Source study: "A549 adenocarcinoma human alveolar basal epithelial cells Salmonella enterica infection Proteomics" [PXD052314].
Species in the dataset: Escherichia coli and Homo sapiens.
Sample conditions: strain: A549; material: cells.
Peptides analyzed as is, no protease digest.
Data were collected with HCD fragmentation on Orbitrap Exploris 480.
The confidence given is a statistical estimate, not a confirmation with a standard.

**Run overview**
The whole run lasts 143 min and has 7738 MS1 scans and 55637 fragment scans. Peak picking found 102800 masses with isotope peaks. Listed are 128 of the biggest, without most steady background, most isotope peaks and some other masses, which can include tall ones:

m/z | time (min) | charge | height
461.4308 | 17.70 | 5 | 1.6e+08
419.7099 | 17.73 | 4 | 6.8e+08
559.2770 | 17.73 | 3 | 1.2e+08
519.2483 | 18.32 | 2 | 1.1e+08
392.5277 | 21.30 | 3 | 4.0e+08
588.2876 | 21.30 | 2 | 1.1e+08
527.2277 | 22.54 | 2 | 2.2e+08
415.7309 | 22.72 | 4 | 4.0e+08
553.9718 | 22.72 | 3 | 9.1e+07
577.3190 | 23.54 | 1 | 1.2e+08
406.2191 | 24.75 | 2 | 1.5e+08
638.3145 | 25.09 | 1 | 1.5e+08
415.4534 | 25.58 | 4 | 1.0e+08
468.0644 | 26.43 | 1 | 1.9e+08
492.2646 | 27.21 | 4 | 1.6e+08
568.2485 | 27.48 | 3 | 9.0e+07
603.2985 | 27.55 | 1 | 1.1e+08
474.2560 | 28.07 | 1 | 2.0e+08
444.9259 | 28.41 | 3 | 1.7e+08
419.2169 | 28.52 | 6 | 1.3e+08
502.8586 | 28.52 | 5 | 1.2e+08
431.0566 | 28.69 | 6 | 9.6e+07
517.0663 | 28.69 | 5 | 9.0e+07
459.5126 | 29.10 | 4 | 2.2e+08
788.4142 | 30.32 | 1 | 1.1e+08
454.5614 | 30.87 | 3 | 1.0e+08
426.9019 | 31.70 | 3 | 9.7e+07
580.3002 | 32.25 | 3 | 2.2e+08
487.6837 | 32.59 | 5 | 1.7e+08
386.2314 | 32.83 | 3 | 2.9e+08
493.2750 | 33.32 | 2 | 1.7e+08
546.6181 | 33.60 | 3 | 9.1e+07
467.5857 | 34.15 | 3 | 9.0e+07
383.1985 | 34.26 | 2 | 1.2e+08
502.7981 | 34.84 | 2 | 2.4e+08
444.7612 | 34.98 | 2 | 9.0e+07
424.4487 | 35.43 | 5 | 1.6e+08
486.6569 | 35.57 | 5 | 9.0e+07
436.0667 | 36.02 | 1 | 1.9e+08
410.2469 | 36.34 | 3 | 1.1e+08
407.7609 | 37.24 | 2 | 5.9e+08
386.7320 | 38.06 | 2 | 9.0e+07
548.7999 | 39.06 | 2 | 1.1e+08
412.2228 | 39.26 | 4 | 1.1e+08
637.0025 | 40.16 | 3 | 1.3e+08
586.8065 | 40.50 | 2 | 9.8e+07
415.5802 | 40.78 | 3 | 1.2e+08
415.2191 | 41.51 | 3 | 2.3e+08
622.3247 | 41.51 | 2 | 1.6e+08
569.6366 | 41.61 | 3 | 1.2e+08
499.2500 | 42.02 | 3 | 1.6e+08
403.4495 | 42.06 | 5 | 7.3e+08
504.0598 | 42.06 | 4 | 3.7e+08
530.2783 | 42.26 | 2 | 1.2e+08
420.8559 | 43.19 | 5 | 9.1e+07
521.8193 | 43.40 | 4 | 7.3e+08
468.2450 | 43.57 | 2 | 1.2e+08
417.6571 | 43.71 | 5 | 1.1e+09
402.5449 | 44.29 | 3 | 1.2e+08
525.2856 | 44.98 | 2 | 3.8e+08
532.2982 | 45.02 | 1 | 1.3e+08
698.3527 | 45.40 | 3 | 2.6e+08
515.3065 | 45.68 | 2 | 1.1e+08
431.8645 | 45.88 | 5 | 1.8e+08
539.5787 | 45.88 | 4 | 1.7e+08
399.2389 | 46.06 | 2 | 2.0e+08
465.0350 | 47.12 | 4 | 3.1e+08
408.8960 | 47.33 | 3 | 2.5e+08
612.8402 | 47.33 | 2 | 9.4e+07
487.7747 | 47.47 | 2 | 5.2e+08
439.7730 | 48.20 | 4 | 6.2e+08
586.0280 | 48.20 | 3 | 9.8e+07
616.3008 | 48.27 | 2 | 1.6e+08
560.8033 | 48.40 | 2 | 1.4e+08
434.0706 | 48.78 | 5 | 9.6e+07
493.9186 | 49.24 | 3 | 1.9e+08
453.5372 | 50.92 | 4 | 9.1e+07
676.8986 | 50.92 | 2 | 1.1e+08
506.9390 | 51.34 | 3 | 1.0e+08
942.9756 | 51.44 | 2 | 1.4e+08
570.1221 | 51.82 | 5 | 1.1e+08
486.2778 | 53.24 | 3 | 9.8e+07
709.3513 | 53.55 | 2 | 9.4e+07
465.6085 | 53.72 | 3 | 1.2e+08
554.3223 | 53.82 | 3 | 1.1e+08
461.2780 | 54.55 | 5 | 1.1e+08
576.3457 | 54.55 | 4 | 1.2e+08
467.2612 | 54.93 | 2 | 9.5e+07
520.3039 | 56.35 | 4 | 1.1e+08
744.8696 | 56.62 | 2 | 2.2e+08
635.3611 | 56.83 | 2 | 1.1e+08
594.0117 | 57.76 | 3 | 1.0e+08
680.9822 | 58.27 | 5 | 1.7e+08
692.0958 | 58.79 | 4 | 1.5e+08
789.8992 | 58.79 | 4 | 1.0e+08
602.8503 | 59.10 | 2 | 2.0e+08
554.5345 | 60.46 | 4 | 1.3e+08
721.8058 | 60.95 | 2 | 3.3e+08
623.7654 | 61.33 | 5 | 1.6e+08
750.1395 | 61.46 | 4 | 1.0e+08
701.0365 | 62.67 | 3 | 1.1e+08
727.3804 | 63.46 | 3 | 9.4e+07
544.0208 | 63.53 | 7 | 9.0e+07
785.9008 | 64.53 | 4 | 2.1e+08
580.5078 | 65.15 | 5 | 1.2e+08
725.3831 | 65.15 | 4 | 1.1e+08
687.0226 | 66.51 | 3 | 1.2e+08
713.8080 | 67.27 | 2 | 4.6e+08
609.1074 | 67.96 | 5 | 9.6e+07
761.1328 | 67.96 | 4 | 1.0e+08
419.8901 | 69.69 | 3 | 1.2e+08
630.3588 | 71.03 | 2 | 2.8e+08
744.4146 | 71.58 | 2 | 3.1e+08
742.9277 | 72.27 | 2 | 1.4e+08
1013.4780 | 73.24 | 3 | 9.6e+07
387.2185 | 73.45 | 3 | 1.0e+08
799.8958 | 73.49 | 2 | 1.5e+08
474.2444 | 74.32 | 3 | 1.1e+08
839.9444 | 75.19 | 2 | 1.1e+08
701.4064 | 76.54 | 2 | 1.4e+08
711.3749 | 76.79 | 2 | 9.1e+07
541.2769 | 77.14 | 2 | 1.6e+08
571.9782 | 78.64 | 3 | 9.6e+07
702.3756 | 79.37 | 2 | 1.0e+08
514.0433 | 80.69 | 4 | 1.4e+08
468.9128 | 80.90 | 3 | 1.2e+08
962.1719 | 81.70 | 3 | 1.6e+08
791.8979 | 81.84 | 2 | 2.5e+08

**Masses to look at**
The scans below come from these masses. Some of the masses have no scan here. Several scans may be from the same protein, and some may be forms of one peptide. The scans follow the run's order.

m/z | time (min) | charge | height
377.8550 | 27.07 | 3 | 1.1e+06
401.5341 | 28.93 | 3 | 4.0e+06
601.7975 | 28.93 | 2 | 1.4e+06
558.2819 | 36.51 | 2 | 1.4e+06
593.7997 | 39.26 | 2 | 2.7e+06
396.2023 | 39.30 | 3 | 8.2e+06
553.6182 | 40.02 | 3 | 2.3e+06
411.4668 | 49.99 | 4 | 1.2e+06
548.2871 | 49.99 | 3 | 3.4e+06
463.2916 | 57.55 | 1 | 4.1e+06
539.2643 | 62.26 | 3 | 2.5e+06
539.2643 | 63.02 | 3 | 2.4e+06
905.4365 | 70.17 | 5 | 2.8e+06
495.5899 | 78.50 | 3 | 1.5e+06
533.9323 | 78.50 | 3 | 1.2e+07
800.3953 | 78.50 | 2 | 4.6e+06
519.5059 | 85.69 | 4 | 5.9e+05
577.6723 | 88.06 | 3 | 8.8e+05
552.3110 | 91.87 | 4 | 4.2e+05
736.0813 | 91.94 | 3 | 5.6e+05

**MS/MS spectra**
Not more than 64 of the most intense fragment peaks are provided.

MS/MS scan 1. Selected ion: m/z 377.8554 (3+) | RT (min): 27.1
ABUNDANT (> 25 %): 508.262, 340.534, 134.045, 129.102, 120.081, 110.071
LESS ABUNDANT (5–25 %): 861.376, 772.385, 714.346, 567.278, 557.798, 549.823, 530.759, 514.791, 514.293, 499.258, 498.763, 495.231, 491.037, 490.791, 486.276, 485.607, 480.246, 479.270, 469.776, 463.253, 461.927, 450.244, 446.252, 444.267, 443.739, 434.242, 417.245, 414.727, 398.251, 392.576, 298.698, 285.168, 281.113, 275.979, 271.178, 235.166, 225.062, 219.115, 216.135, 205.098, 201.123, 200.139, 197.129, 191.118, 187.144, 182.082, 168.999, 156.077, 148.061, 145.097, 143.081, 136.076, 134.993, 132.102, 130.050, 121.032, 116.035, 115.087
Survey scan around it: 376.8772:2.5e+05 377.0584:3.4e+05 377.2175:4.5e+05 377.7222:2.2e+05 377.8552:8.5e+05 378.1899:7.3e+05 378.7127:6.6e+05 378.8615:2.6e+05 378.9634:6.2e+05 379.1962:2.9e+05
Proposed sequence: AAKM[Oxidation]FSKAFD (almost certain)
Assignments: 134.045: y1, 281.113: y2, 480.246: y4, 567.278: y5, 714.346: y6, 861.376: y7, 530.759: y9^2+, 143.081: b2, 271.178: b3, 116.035: y1-H2O, 498.763: y9-CH4SO^2+, 115.087: a2, 434.242: FSKA internal, 120.081: immonium F

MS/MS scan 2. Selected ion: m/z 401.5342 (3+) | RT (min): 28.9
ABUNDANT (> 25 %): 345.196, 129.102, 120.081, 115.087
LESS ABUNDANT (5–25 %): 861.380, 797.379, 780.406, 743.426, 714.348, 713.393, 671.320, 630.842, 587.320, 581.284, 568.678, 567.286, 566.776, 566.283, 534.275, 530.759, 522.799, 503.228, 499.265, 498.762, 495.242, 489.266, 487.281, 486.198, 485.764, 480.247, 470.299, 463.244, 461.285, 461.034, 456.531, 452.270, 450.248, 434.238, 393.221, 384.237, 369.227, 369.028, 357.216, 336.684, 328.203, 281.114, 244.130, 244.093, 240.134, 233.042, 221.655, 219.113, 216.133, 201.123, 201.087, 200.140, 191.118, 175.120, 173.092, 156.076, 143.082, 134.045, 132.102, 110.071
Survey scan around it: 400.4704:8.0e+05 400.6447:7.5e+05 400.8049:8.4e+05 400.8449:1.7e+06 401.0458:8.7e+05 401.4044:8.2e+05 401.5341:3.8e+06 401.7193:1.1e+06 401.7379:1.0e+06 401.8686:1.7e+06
Compared with scan 1, the neutral mass is about 71.04 Da heavier. Shared peaks include scan 1's b2, y1, y2, y4, y5, y6, y7 and y9^2+.
Proposed sequence: AAAKM[Oxidation]FSKAFD (almost certain)
Assignments: 134.045: y1, 281.114: y2, 480.247: y4, 567.286: y5, 714.348: y6, 861.380: y7, 495.242: y8^2+, 530.759: y9^2+, 566.283: y10^2+, 143.082: b2, 797.379: y7-CH4SO, 463.244: y8-CH4SO^2+, 498.762: y9-CH4SO^2+, 115.087: a2, 434.238: FSKA internal, 120.081: immonium F, 499.265: y9-CH4SO^2+ 13C

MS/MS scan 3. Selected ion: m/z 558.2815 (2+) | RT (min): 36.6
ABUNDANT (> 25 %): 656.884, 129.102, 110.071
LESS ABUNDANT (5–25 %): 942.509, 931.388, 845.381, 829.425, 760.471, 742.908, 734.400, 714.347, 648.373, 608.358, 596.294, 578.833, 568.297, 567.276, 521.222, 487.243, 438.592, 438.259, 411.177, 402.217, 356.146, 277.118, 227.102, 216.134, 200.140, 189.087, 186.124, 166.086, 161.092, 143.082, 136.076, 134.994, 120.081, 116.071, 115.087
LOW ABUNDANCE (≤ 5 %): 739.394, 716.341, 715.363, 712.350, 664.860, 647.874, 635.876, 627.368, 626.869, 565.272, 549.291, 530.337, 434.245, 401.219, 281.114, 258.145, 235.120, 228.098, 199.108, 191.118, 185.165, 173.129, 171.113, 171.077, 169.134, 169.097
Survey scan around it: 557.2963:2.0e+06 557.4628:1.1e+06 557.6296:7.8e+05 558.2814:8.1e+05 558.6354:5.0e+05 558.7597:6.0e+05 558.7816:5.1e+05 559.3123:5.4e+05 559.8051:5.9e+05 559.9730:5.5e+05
Compared with scan 1, this peptide measures about 16.00 Da lighter. The peaks in common include scan 1's b2, y2, y5 and y6. Shifted by that mass: that scan's y7 to 845.381.
Proposed sequence: AAKMFSKAFD (highly likely)
Assignments: 281.114: y2, 567.276: y5, 714.347: y6, 845.381: y7, 487.243: y8^2+, 143.082: b2, 402.217: b4, 549.291: b5, 115.087: a2, 120.081: immonium F

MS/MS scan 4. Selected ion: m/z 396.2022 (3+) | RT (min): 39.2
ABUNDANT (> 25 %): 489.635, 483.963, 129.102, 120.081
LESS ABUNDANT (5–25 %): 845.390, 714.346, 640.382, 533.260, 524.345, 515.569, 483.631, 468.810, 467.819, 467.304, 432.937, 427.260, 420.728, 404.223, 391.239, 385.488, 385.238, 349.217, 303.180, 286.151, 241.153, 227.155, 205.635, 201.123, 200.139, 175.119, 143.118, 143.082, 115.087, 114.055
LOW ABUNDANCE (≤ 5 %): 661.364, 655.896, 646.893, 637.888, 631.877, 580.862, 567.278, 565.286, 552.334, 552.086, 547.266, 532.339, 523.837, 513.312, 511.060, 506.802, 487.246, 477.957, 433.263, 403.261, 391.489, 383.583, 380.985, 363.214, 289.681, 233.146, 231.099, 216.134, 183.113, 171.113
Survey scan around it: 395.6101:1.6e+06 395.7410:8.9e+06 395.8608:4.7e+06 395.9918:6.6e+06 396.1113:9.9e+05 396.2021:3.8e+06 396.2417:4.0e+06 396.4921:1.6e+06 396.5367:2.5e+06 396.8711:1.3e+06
Against scan 2, this peptide measures about 16.00 Da lighter. Recurring here: that scan's b2, y5 and y6. Shifted by that mass, divided by the ion's charge: that scan's y7 to 845.390, y8^2+ to 487.246.
Proposed sequence: AAAKMFSKAFD (highly likely)
Assignments: 567.278: y5, 714.346: y6, 845.390: y7, 487.246: y8^2+, 143.082: b2, 115.087: a2, 120.081: immonium F

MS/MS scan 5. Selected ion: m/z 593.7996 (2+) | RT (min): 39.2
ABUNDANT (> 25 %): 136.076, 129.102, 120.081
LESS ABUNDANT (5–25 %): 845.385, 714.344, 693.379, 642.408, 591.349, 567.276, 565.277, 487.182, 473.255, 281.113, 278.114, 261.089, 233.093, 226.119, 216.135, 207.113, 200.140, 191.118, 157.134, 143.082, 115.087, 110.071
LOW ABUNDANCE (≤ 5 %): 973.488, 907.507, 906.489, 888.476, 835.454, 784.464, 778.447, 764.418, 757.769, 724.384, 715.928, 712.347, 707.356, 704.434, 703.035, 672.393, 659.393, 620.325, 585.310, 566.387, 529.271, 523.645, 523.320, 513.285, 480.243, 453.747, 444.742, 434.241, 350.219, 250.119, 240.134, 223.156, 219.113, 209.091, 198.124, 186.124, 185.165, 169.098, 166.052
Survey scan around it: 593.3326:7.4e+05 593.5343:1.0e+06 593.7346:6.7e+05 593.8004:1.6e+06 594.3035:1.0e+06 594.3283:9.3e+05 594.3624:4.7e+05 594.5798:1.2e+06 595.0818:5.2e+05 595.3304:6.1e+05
The same neutral mass as scan 4, at another charge and at about the same time. Shared peaks include that scan's b2, y5, y6 and y7.
Proposed sequence: AAAKMFSKAFD (almost certain)
Assignments: 281.113: y2, 480.243: y4, 567.276: y5, 714.344: y6, 845.385: y7, 973.488: y8, 143.082: b2, 473.255: b5, 620.325: b6, 707.356: b7, 835.454: b8, 906.489: b9, 453.747: b9^2+, 888.476: b9-H2O, 444.742: b9-H2O^2+, 115.087: a2, 186.124: a3, 434.241: FSKA internal, 120.081: immonium F

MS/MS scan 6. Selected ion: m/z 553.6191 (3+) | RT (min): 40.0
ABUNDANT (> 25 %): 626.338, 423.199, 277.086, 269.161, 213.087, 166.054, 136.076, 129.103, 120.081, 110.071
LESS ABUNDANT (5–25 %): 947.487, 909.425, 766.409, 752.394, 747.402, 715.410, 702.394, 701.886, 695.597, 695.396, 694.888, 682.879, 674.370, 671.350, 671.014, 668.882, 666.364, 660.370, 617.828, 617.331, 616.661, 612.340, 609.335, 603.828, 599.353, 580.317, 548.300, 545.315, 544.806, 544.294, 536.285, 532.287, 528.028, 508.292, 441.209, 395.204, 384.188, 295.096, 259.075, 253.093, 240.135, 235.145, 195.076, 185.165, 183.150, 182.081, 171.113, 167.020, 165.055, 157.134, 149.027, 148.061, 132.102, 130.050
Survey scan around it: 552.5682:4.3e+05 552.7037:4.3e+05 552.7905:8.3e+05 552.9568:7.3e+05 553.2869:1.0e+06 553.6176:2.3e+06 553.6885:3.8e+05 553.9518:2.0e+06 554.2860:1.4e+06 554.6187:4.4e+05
Proposed sequence: KRLPKYSCQFIEM[Oxidation] (highly likely)
Assignments: 166.054: y1, 295.096: y2, 626.338: b10^2+, 682.879: b11^2+, 747.402: b12^2+, 277.086: y2-H2O, 544.294: b9-NH3^2+, 617.331: b10-H2O^2+, 617.828: b10-NH3^2+, 674.370: b11-NH3^2+, 532.287: precursor-CH4SO^3+, 120.081: immonium F, 136.076: immonium Y

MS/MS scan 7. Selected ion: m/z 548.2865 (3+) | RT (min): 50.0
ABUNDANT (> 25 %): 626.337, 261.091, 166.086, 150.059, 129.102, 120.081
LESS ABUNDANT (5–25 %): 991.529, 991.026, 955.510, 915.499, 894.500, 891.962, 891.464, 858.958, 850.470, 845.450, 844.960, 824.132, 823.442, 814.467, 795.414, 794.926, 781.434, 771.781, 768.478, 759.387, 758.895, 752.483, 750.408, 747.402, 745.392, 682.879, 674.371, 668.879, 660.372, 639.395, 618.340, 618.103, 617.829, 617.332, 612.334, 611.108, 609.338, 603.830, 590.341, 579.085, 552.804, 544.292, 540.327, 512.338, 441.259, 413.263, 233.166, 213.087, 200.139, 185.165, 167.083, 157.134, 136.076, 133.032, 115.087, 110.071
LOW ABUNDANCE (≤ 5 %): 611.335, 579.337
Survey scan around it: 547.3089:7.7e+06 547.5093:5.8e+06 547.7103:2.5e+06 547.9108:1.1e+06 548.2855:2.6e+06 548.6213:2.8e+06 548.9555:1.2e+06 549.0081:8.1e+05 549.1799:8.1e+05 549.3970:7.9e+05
Relative to scan 6, this peptide measures about 16.00 Da lighter. Recurring here: scan 6's b10^2+, b11^2+ and b12^2+. Shifted by that mass: that scan's y1 to 150.059.
Proposed sequence: KRLPKYSCQFIEM (highly likely)
Assignments: 150.059: y1, 552.804: b9^2+, 626.337: b10^2+, 682.879: b11^2+, 747.402: b12^2+, 261.091: y2-H2O, 544.292: b9-NH3^2+, 617.332: b10-H2O^2+, 617.829: b10-NH3^2+, 674.371: b11-NH3^2+, 120.081: immonium F, 136.076: immonium Y

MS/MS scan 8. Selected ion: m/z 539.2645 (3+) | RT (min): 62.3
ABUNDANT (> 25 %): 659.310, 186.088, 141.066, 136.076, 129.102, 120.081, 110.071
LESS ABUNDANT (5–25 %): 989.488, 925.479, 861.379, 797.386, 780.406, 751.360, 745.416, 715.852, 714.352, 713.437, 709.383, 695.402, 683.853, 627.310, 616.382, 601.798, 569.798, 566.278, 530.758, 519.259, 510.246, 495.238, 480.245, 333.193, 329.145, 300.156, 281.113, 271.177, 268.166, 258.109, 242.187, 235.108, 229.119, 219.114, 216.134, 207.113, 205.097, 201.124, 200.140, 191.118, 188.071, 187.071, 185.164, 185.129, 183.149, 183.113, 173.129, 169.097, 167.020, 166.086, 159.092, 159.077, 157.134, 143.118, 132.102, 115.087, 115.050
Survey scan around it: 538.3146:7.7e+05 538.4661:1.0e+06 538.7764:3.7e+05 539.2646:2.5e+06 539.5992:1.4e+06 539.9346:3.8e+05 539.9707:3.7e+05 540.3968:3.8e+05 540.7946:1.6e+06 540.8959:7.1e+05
Compared with scan 2, this peptide measures about 413.19 Da heavier. The peaks in common include that scan's y2, y4, y6, y7, y8^2+, y9^2+ and y10^2+.
Proposed sequence: GGALDAAAKM[Oxidation]FSKAFD (almost certain)
Assignments: 281.113: y2, 480.245: y4, 714.352: y6, 861.379: y7, 495.238: y8^2+, 530.758: y9^2+, 566.278: y10^2+, 601.798: y11^2+, 659.310: y12^2+, 715.852: y13^2+, 115.050: b2, 186.088: b3, 627.310: b8, 797.386: y7-CH4SO, 925.479: y8-CH4SO, 569.798: y11-CH4SO^2+, 683.853: y13-CH4SO^2+, 258.109: DAA internal, 271.177: AAK internal, 300.156: ALD internal, 329.145: DAAA internal, 120.081: immonium F

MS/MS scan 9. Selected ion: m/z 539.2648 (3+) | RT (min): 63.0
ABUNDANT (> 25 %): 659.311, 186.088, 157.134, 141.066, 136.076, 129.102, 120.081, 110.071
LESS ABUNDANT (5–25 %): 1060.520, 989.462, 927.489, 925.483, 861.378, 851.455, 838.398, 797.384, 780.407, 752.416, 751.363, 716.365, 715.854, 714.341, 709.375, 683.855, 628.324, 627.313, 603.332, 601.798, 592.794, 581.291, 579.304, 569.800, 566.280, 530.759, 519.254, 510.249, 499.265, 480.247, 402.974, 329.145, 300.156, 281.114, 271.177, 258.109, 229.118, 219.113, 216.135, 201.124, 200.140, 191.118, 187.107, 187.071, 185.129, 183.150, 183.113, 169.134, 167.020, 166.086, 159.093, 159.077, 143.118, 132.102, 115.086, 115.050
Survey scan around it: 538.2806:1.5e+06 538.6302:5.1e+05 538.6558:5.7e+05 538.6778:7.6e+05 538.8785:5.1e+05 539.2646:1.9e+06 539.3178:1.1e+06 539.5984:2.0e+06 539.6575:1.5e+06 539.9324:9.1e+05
The same precursor as scan 8. Shared peaks include that scan's y4, y6, y7, y9^2+, y10^2+, y11^2+, y12^2+ and y13^2+.
Proposed sequence: GGALDAAAKM[Oxidation]FSKAFD (almost certain)
Assignments: 281.114: y2, 480.247: y4, 714.341: y6, 861.378: y7, 989.462: y8, 1060.520: y9, 530.759: y9^2+, 566.280: y10^2+, 601.798: y11^2+, 659.311: y12^2+, 715.854: y13^2+, 751.363: y14^2+, 115.050: b2, 186.088: b3, 627.313: b8, 797.384: y7-CH4SO, 925.483: y8-CH4SO, 569.800: y11-CH4SO^2+, 592.794: y11-H2O^2+, 683.855: y13-CH4SO^2+, 258.109: DAA internal, 271.177: AAK internal, 300.156: ALD internal, 329.145: DAAA internal, 120.081: immonium F

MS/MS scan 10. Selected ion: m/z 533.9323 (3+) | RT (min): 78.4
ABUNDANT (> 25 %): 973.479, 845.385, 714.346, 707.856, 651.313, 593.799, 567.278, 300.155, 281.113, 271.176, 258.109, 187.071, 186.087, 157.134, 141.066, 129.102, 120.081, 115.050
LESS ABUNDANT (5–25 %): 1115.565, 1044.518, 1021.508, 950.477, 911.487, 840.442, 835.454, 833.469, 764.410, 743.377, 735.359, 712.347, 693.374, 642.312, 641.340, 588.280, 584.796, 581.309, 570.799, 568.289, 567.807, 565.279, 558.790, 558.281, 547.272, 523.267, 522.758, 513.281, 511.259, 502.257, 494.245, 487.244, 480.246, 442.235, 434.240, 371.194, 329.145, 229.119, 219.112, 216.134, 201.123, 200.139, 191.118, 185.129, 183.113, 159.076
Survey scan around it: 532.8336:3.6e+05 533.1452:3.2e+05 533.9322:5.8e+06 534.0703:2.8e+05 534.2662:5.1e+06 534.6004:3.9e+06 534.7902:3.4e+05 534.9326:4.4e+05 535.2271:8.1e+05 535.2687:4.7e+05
Compared with scan 8, the neutral mass is about 16.00 Da lighter. Shared peaks include scan 8's b2, b3, y2, y4 and y6. Moved by the same mass, divided by the ion's charge: scan 8's y7 to 845.385, y8^2+ to 487.244, y9^2+ to 522.758, y10^2+ to 558.281, y11^2+ to 593.799.
Proposed sequence: GGALDAAAKMFSKAFD (almost certain)
Assignments: 281.113: y2, 480.246: y4, 567.278: y5, 714.346: y6, 845.385: y7, 973.479: y8, 487.244: y8^2+, 1044.518: y9, 522.758: y9^2+, 1115.565: y10, 558.281: y10^2+, 593.799: y11^2+, 651.313: y12^2+, 707.856: y13^2+, 743.377: y14^2+, 115.050: b2, 186.087: b3, 584.796: y11-H2O^2+, 642.312: y12-H2O^2+, 157.134: AL-CO internal, 159.076: DA-CO internal, 185.129: AL internal, 187.071: DA internal, 191.118: AF-CO internal, 200.139: AK internal, 201.123: LD-CO internal, 216.134: SK internal, 219.112: AF internal, 229.119: LD internal, 258.109: DAA internal, 271.176: AAK internal, 300.155: ALD internal, 329.145: DAAA internal, 371.194: ALDA internal, 434.240: FSKA internal, 494.245: KMFS internal, 120.081: immonium F

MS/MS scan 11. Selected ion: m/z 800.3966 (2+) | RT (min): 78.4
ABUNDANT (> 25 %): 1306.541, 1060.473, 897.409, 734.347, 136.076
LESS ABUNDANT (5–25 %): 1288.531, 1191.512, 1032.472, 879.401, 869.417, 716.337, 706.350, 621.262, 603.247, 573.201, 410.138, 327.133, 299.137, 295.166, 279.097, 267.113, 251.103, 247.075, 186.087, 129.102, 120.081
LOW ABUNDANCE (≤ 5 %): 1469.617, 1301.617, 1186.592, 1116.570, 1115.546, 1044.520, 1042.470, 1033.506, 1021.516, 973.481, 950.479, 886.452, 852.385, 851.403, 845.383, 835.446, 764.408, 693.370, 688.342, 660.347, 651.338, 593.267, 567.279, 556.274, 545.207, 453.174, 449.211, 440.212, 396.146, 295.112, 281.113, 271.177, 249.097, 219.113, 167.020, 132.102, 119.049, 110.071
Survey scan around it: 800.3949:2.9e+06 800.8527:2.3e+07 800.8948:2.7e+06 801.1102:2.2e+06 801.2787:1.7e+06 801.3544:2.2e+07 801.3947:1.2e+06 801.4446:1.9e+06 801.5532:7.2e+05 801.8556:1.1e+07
The same neutral mass as scan 10, in a different charge state and at about the same time. Shared peaks include that scan's b3, y2, y5, y7, y8, y9 and y10.
Proposed sequence: GGALDAAAKMFSKAFD (highly likely)
Assignments: 281.113: y2, 567.279: y5, 845.383: y7, 973.481: y8, 1044.520: y9, 1115.546: y10, 1186.592: y11, 1301.617: y12, 186.087: b3, 556.274: b7, 886.452: b10, 1033.506: b11, 660.347: b14^2+, 869.417: b10-NH3, 651.338: b14-H2O^2+, 120.081: immonium F

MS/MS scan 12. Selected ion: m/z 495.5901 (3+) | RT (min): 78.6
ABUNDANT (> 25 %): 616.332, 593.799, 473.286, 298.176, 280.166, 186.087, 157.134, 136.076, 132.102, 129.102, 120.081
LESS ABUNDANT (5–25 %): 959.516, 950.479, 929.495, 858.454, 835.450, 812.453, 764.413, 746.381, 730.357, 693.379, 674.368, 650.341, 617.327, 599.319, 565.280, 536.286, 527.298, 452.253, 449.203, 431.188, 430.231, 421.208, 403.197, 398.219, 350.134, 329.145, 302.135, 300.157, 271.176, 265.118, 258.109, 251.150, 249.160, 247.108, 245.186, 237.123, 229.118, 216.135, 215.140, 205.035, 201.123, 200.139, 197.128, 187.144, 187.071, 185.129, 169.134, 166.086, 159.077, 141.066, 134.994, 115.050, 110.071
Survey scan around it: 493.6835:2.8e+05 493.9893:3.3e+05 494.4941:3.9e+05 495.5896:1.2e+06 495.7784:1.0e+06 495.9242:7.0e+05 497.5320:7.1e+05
Relative to scan 10, the neutral mass is about 115.03 Da lighter. The peaks in common include scan 10's b2 and b3. Moved by the same mass: scan 10's y2 to 166.086 (y1 here), y5 to 452.253 (y4 here), y6 to 599.319 (y5 here), y7 to 730.357 (y6 here), y8 to 858.454 (y7 here).
Proposed sequence: GGALDAAAKMFSKAF (almost certain)
Assignments: 166.086: y1, 237.123: y2, 452.253: y4, 599.319: y5, 730.357: y6, 858.454: y7, 929.495: y8, 536.286: y10^2+, 593.799: y11^2+, 650.341: y12^2+, 115.050: b2, 186.087: b3, 258.109: DAA internal, 271.176: AAK internal, 300.157: ALD internal, 329.145: DAAA internal, 120.081: immonium F

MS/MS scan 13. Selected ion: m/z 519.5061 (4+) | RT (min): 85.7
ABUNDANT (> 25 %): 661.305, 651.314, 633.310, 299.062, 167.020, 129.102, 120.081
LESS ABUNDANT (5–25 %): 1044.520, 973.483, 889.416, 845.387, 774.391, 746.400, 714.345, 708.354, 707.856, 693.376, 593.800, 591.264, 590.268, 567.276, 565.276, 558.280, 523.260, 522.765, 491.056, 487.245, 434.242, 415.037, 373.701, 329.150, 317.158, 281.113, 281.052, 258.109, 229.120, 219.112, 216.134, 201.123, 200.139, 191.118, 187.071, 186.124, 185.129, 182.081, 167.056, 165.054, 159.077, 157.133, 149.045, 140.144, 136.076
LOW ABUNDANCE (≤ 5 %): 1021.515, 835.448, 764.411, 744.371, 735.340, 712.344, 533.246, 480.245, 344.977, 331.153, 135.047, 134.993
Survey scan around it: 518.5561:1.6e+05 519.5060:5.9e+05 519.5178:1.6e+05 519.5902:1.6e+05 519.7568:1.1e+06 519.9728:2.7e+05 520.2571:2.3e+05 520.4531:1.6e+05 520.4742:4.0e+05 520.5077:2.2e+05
Against scan 11, the neutral mass is about 475.22 Da heavier. Shared peaks include that scan's y2, y5, y7, y8 and y9. Shifted by that mass: that scan's b3 to 661.305 (b7 here).
Proposed sequence: GDRFGGALDAAAKMFSKAFD (almost certain)
Assignments: 281.113: y2, 480.245: y4, 567.276: y5, 714.345: y6, 845.387: y7, 973.483: y8, 487.245: y8^2+, 1044.520: y9, 522.765: y9^2+, 558.280: y10^2+, 593.800: y11^2+, 651.314: y12^2+, 707.856: y13^2+, 533.246: b5, 590.268: b6, 661.305: b7, 331.153: b7^2+, 774.391: b8, 889.416: b9, 633.310: a7, 157.133: AL-CO internal, 159.077: DA-CO internal, 185.129: AL internal, 187.071: DA internal, 191.118: AF-CO internal, 200.139: AK internal, 201.123: LD-CO internal, 216.134: SK internal, 219.112: AF internal, 229.120: LD internal, 258.109: DAA internal, 434.242: FSKA internal, 120.081: immonium F, 708.354: y13^2+ 13C

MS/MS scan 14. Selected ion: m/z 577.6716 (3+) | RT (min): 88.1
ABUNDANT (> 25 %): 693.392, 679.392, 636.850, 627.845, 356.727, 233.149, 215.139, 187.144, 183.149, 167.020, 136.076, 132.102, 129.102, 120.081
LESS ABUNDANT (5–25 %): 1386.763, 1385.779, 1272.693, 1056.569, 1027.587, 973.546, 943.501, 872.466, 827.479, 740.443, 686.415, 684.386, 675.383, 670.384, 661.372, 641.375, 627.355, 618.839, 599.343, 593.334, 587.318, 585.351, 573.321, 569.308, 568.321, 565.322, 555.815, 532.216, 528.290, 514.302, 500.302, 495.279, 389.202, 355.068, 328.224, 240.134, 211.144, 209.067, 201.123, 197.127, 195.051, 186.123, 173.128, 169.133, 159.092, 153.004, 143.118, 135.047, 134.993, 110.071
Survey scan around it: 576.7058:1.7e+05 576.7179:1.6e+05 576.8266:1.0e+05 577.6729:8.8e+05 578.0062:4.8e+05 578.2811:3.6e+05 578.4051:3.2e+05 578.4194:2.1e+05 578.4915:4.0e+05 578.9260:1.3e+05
Proposed sequence: RAGKDLVSSLTSGLLTI (almost certain)
Assignments: 132.102: y1, 233.149: y2, 528.290: b5, 641.375: b6, 740.443: b7, 827.479: b8, 1027.587: b10, 514.302: b10^2+, 1272.693: b13, 636.850: b13^2+, 1385.779: b14, 693.392: b14^2+, 215.139: y2-H2O, 328.224: y3-H2O, 686.415: y7-H2O, 555.815: b11-H2O^2+, 627.845: b13-H2O^2+, 684.386: b14-H2O^2+, 173.128: SL-CO internal, 186.123: GK internal, 201.123: SL internal, 389.202: SSLT internal

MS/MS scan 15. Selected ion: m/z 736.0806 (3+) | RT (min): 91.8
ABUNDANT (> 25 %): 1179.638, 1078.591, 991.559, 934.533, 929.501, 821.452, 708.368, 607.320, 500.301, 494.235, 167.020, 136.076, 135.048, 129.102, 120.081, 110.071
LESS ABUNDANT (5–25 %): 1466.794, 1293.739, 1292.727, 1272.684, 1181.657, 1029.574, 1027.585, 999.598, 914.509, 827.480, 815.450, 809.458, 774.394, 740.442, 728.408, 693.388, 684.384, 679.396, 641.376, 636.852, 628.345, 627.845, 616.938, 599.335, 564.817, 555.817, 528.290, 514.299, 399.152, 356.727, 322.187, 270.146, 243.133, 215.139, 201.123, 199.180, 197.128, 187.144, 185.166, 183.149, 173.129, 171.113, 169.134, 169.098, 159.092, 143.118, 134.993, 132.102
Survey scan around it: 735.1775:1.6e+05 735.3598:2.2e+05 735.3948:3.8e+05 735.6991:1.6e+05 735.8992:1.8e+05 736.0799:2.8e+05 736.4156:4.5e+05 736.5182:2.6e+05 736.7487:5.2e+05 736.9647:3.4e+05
Compared with scan 14, the neutral mass is about 475.23 Da heavier. The peaks in common include scan 14's b6, b7, b8, b10, b10^2+, b13, b13^2+ and b14^2+. Shifted by that mass: that scan's y1 to 607.320 (y5 here), y2 to 708.368 (y6 here).
Proposed sequence: RAGKDLVSSLTSGLLTIGDRF (almost certain)
Assignments: 322.187: y2, 494.235: y4, 607.320: y5, 708.368: y6, 821.452: y7, 934.533: y8, 991.559: y9, 1078.591: y10, 1179.638: y11, 1292.727: y12, 1466.794: y14, 528.290: b5, 641.376: b6, 740.442: b7, 827.480: b8, 914.509: b9, 1027.585: b10, 514.299: b10^2+, 564.817: b11^2+, 1272.684: b13, 636.852: b13^2+, 693.388: b14^2+, 809.458: b8-H2O, 555.817: b11-H2O^2+, 599.335: b12-H2O^2+, 627.845: b13-H2O^2+, 628.345: b13-NH3^2+, 684.384: b14-H2O^2+, 999.598: a10, 143.118: GL-CO internal, 171.113: GL internal, 173.129: SL-CO internal, 187.144: LT-CO internal, 197.128: LT-H2O internal, 201.123: SL internal, 215.139: LT internal, 120.081: immonium F, 1293.739: y12 13C

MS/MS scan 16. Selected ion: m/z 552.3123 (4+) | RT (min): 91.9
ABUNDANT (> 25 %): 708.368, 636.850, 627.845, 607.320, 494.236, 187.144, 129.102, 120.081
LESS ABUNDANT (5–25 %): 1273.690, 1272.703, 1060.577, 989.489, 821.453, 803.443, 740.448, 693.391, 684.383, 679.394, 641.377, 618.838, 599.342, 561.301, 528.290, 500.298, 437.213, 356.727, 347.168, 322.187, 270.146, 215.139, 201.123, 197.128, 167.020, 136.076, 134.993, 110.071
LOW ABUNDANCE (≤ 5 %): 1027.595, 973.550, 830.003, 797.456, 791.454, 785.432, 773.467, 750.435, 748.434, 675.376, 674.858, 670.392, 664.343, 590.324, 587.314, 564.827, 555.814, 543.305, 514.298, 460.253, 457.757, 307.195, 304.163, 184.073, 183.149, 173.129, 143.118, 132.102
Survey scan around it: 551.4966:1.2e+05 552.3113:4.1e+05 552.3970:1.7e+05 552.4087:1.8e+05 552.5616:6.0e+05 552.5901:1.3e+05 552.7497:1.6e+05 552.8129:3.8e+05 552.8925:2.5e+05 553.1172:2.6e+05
The same neutral mass as scan 15, at another charge and at about the same time. Recurring here: that scan's b13, b13^2+, b14^2+, y2, y4, y5, y6 and y7.
Proposed sequence: RAGKDLVSSLTSGLLTIGDRF (almost certain)
Assignments: 322.187: y2, 437.213: y3, 494.236: y4, 607.320: y5, 304.163: y5^2+, 708.368: y6, 821.453: y7, 590.324: y11^2+, 528.290: b5, 641.377: b6, 740.448: b7, 457.757: b9^2+, 1027.595: b10, 514.298: b10^2+, 564.827: b11^2+, 1272.703: b13, 636.850: b13^2+, 693.391: b14^2+, 500.298: b15^3+, 803.443: y7-H2O, 973.550: y9-H2O, 1060.577: y10-H2O, 555.814: b11-H2O^2+, 599.342: b12-H2O^2+, 627.845: b13-H2O^2+, 684.383: b14-H2O^2+, 791.454: b16-H2O^2+, 173.129: SL-CO internal, 187.144: LT-CO internal, 197.128: LT-H2O internal, 201.123: SL internal, 215.139: LT internal, 120.081: immonium F

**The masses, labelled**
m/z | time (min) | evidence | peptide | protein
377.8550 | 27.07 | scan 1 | AAKM[Oxidation]FSKAFD | ACLY
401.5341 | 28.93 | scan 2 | AAAKM[Oxidation]FSKAFD | ACLY
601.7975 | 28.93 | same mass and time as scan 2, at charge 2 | AAAKM[Oxidation]FSKAFD | ACLY
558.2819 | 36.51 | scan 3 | AAKMFSKAFD | ACLY
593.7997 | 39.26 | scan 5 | AAAKMFSKAFD | ACLY
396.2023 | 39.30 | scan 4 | AAAKMFSKAFD | ACLY
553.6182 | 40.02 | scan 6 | KRLPKYSCQFIEM[Oxidation] | ACLY
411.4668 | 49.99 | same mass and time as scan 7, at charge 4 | KRLPKYSCQFIEM | ACLY
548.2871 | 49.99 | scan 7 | KRLPKYSCQFIEM | ACLY
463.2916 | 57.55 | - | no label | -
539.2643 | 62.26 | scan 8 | GGALDAAAKM[Oxidation]FSKAFD | ACLY
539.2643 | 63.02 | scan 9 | GGALDAAAKM[Oxidation]FSKAFD | ACLY
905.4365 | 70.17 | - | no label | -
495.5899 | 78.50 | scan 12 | GGALDAAAKMFSKAF | ACLY
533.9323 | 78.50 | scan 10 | GGALDAAAKMFSKAFD | ACLY
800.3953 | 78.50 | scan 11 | GGALDAAAKMFSKAFD | ACLY
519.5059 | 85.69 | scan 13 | GDRFGGALDAAAKMFSKAFD | ACLY
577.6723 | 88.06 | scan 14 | RAGKDLVSSLTSGLLTI | ACLY
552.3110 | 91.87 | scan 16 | RAGKDLVSSLTSGLLTIGDRF | ACLY
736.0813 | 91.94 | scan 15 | RAGKDLVSSLTSGLLTIGDRF | ACLY

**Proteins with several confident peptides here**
- Scans 1, 2, 3, 4, 5, 6, 7, 8, 9, 10, 11, 12, 13, 14, 15 and 16: 8 peptides of ATP-citrate synthase (ACLY, P53396). These scans cover residues 880-892 and 915-951 of its 1101 residues.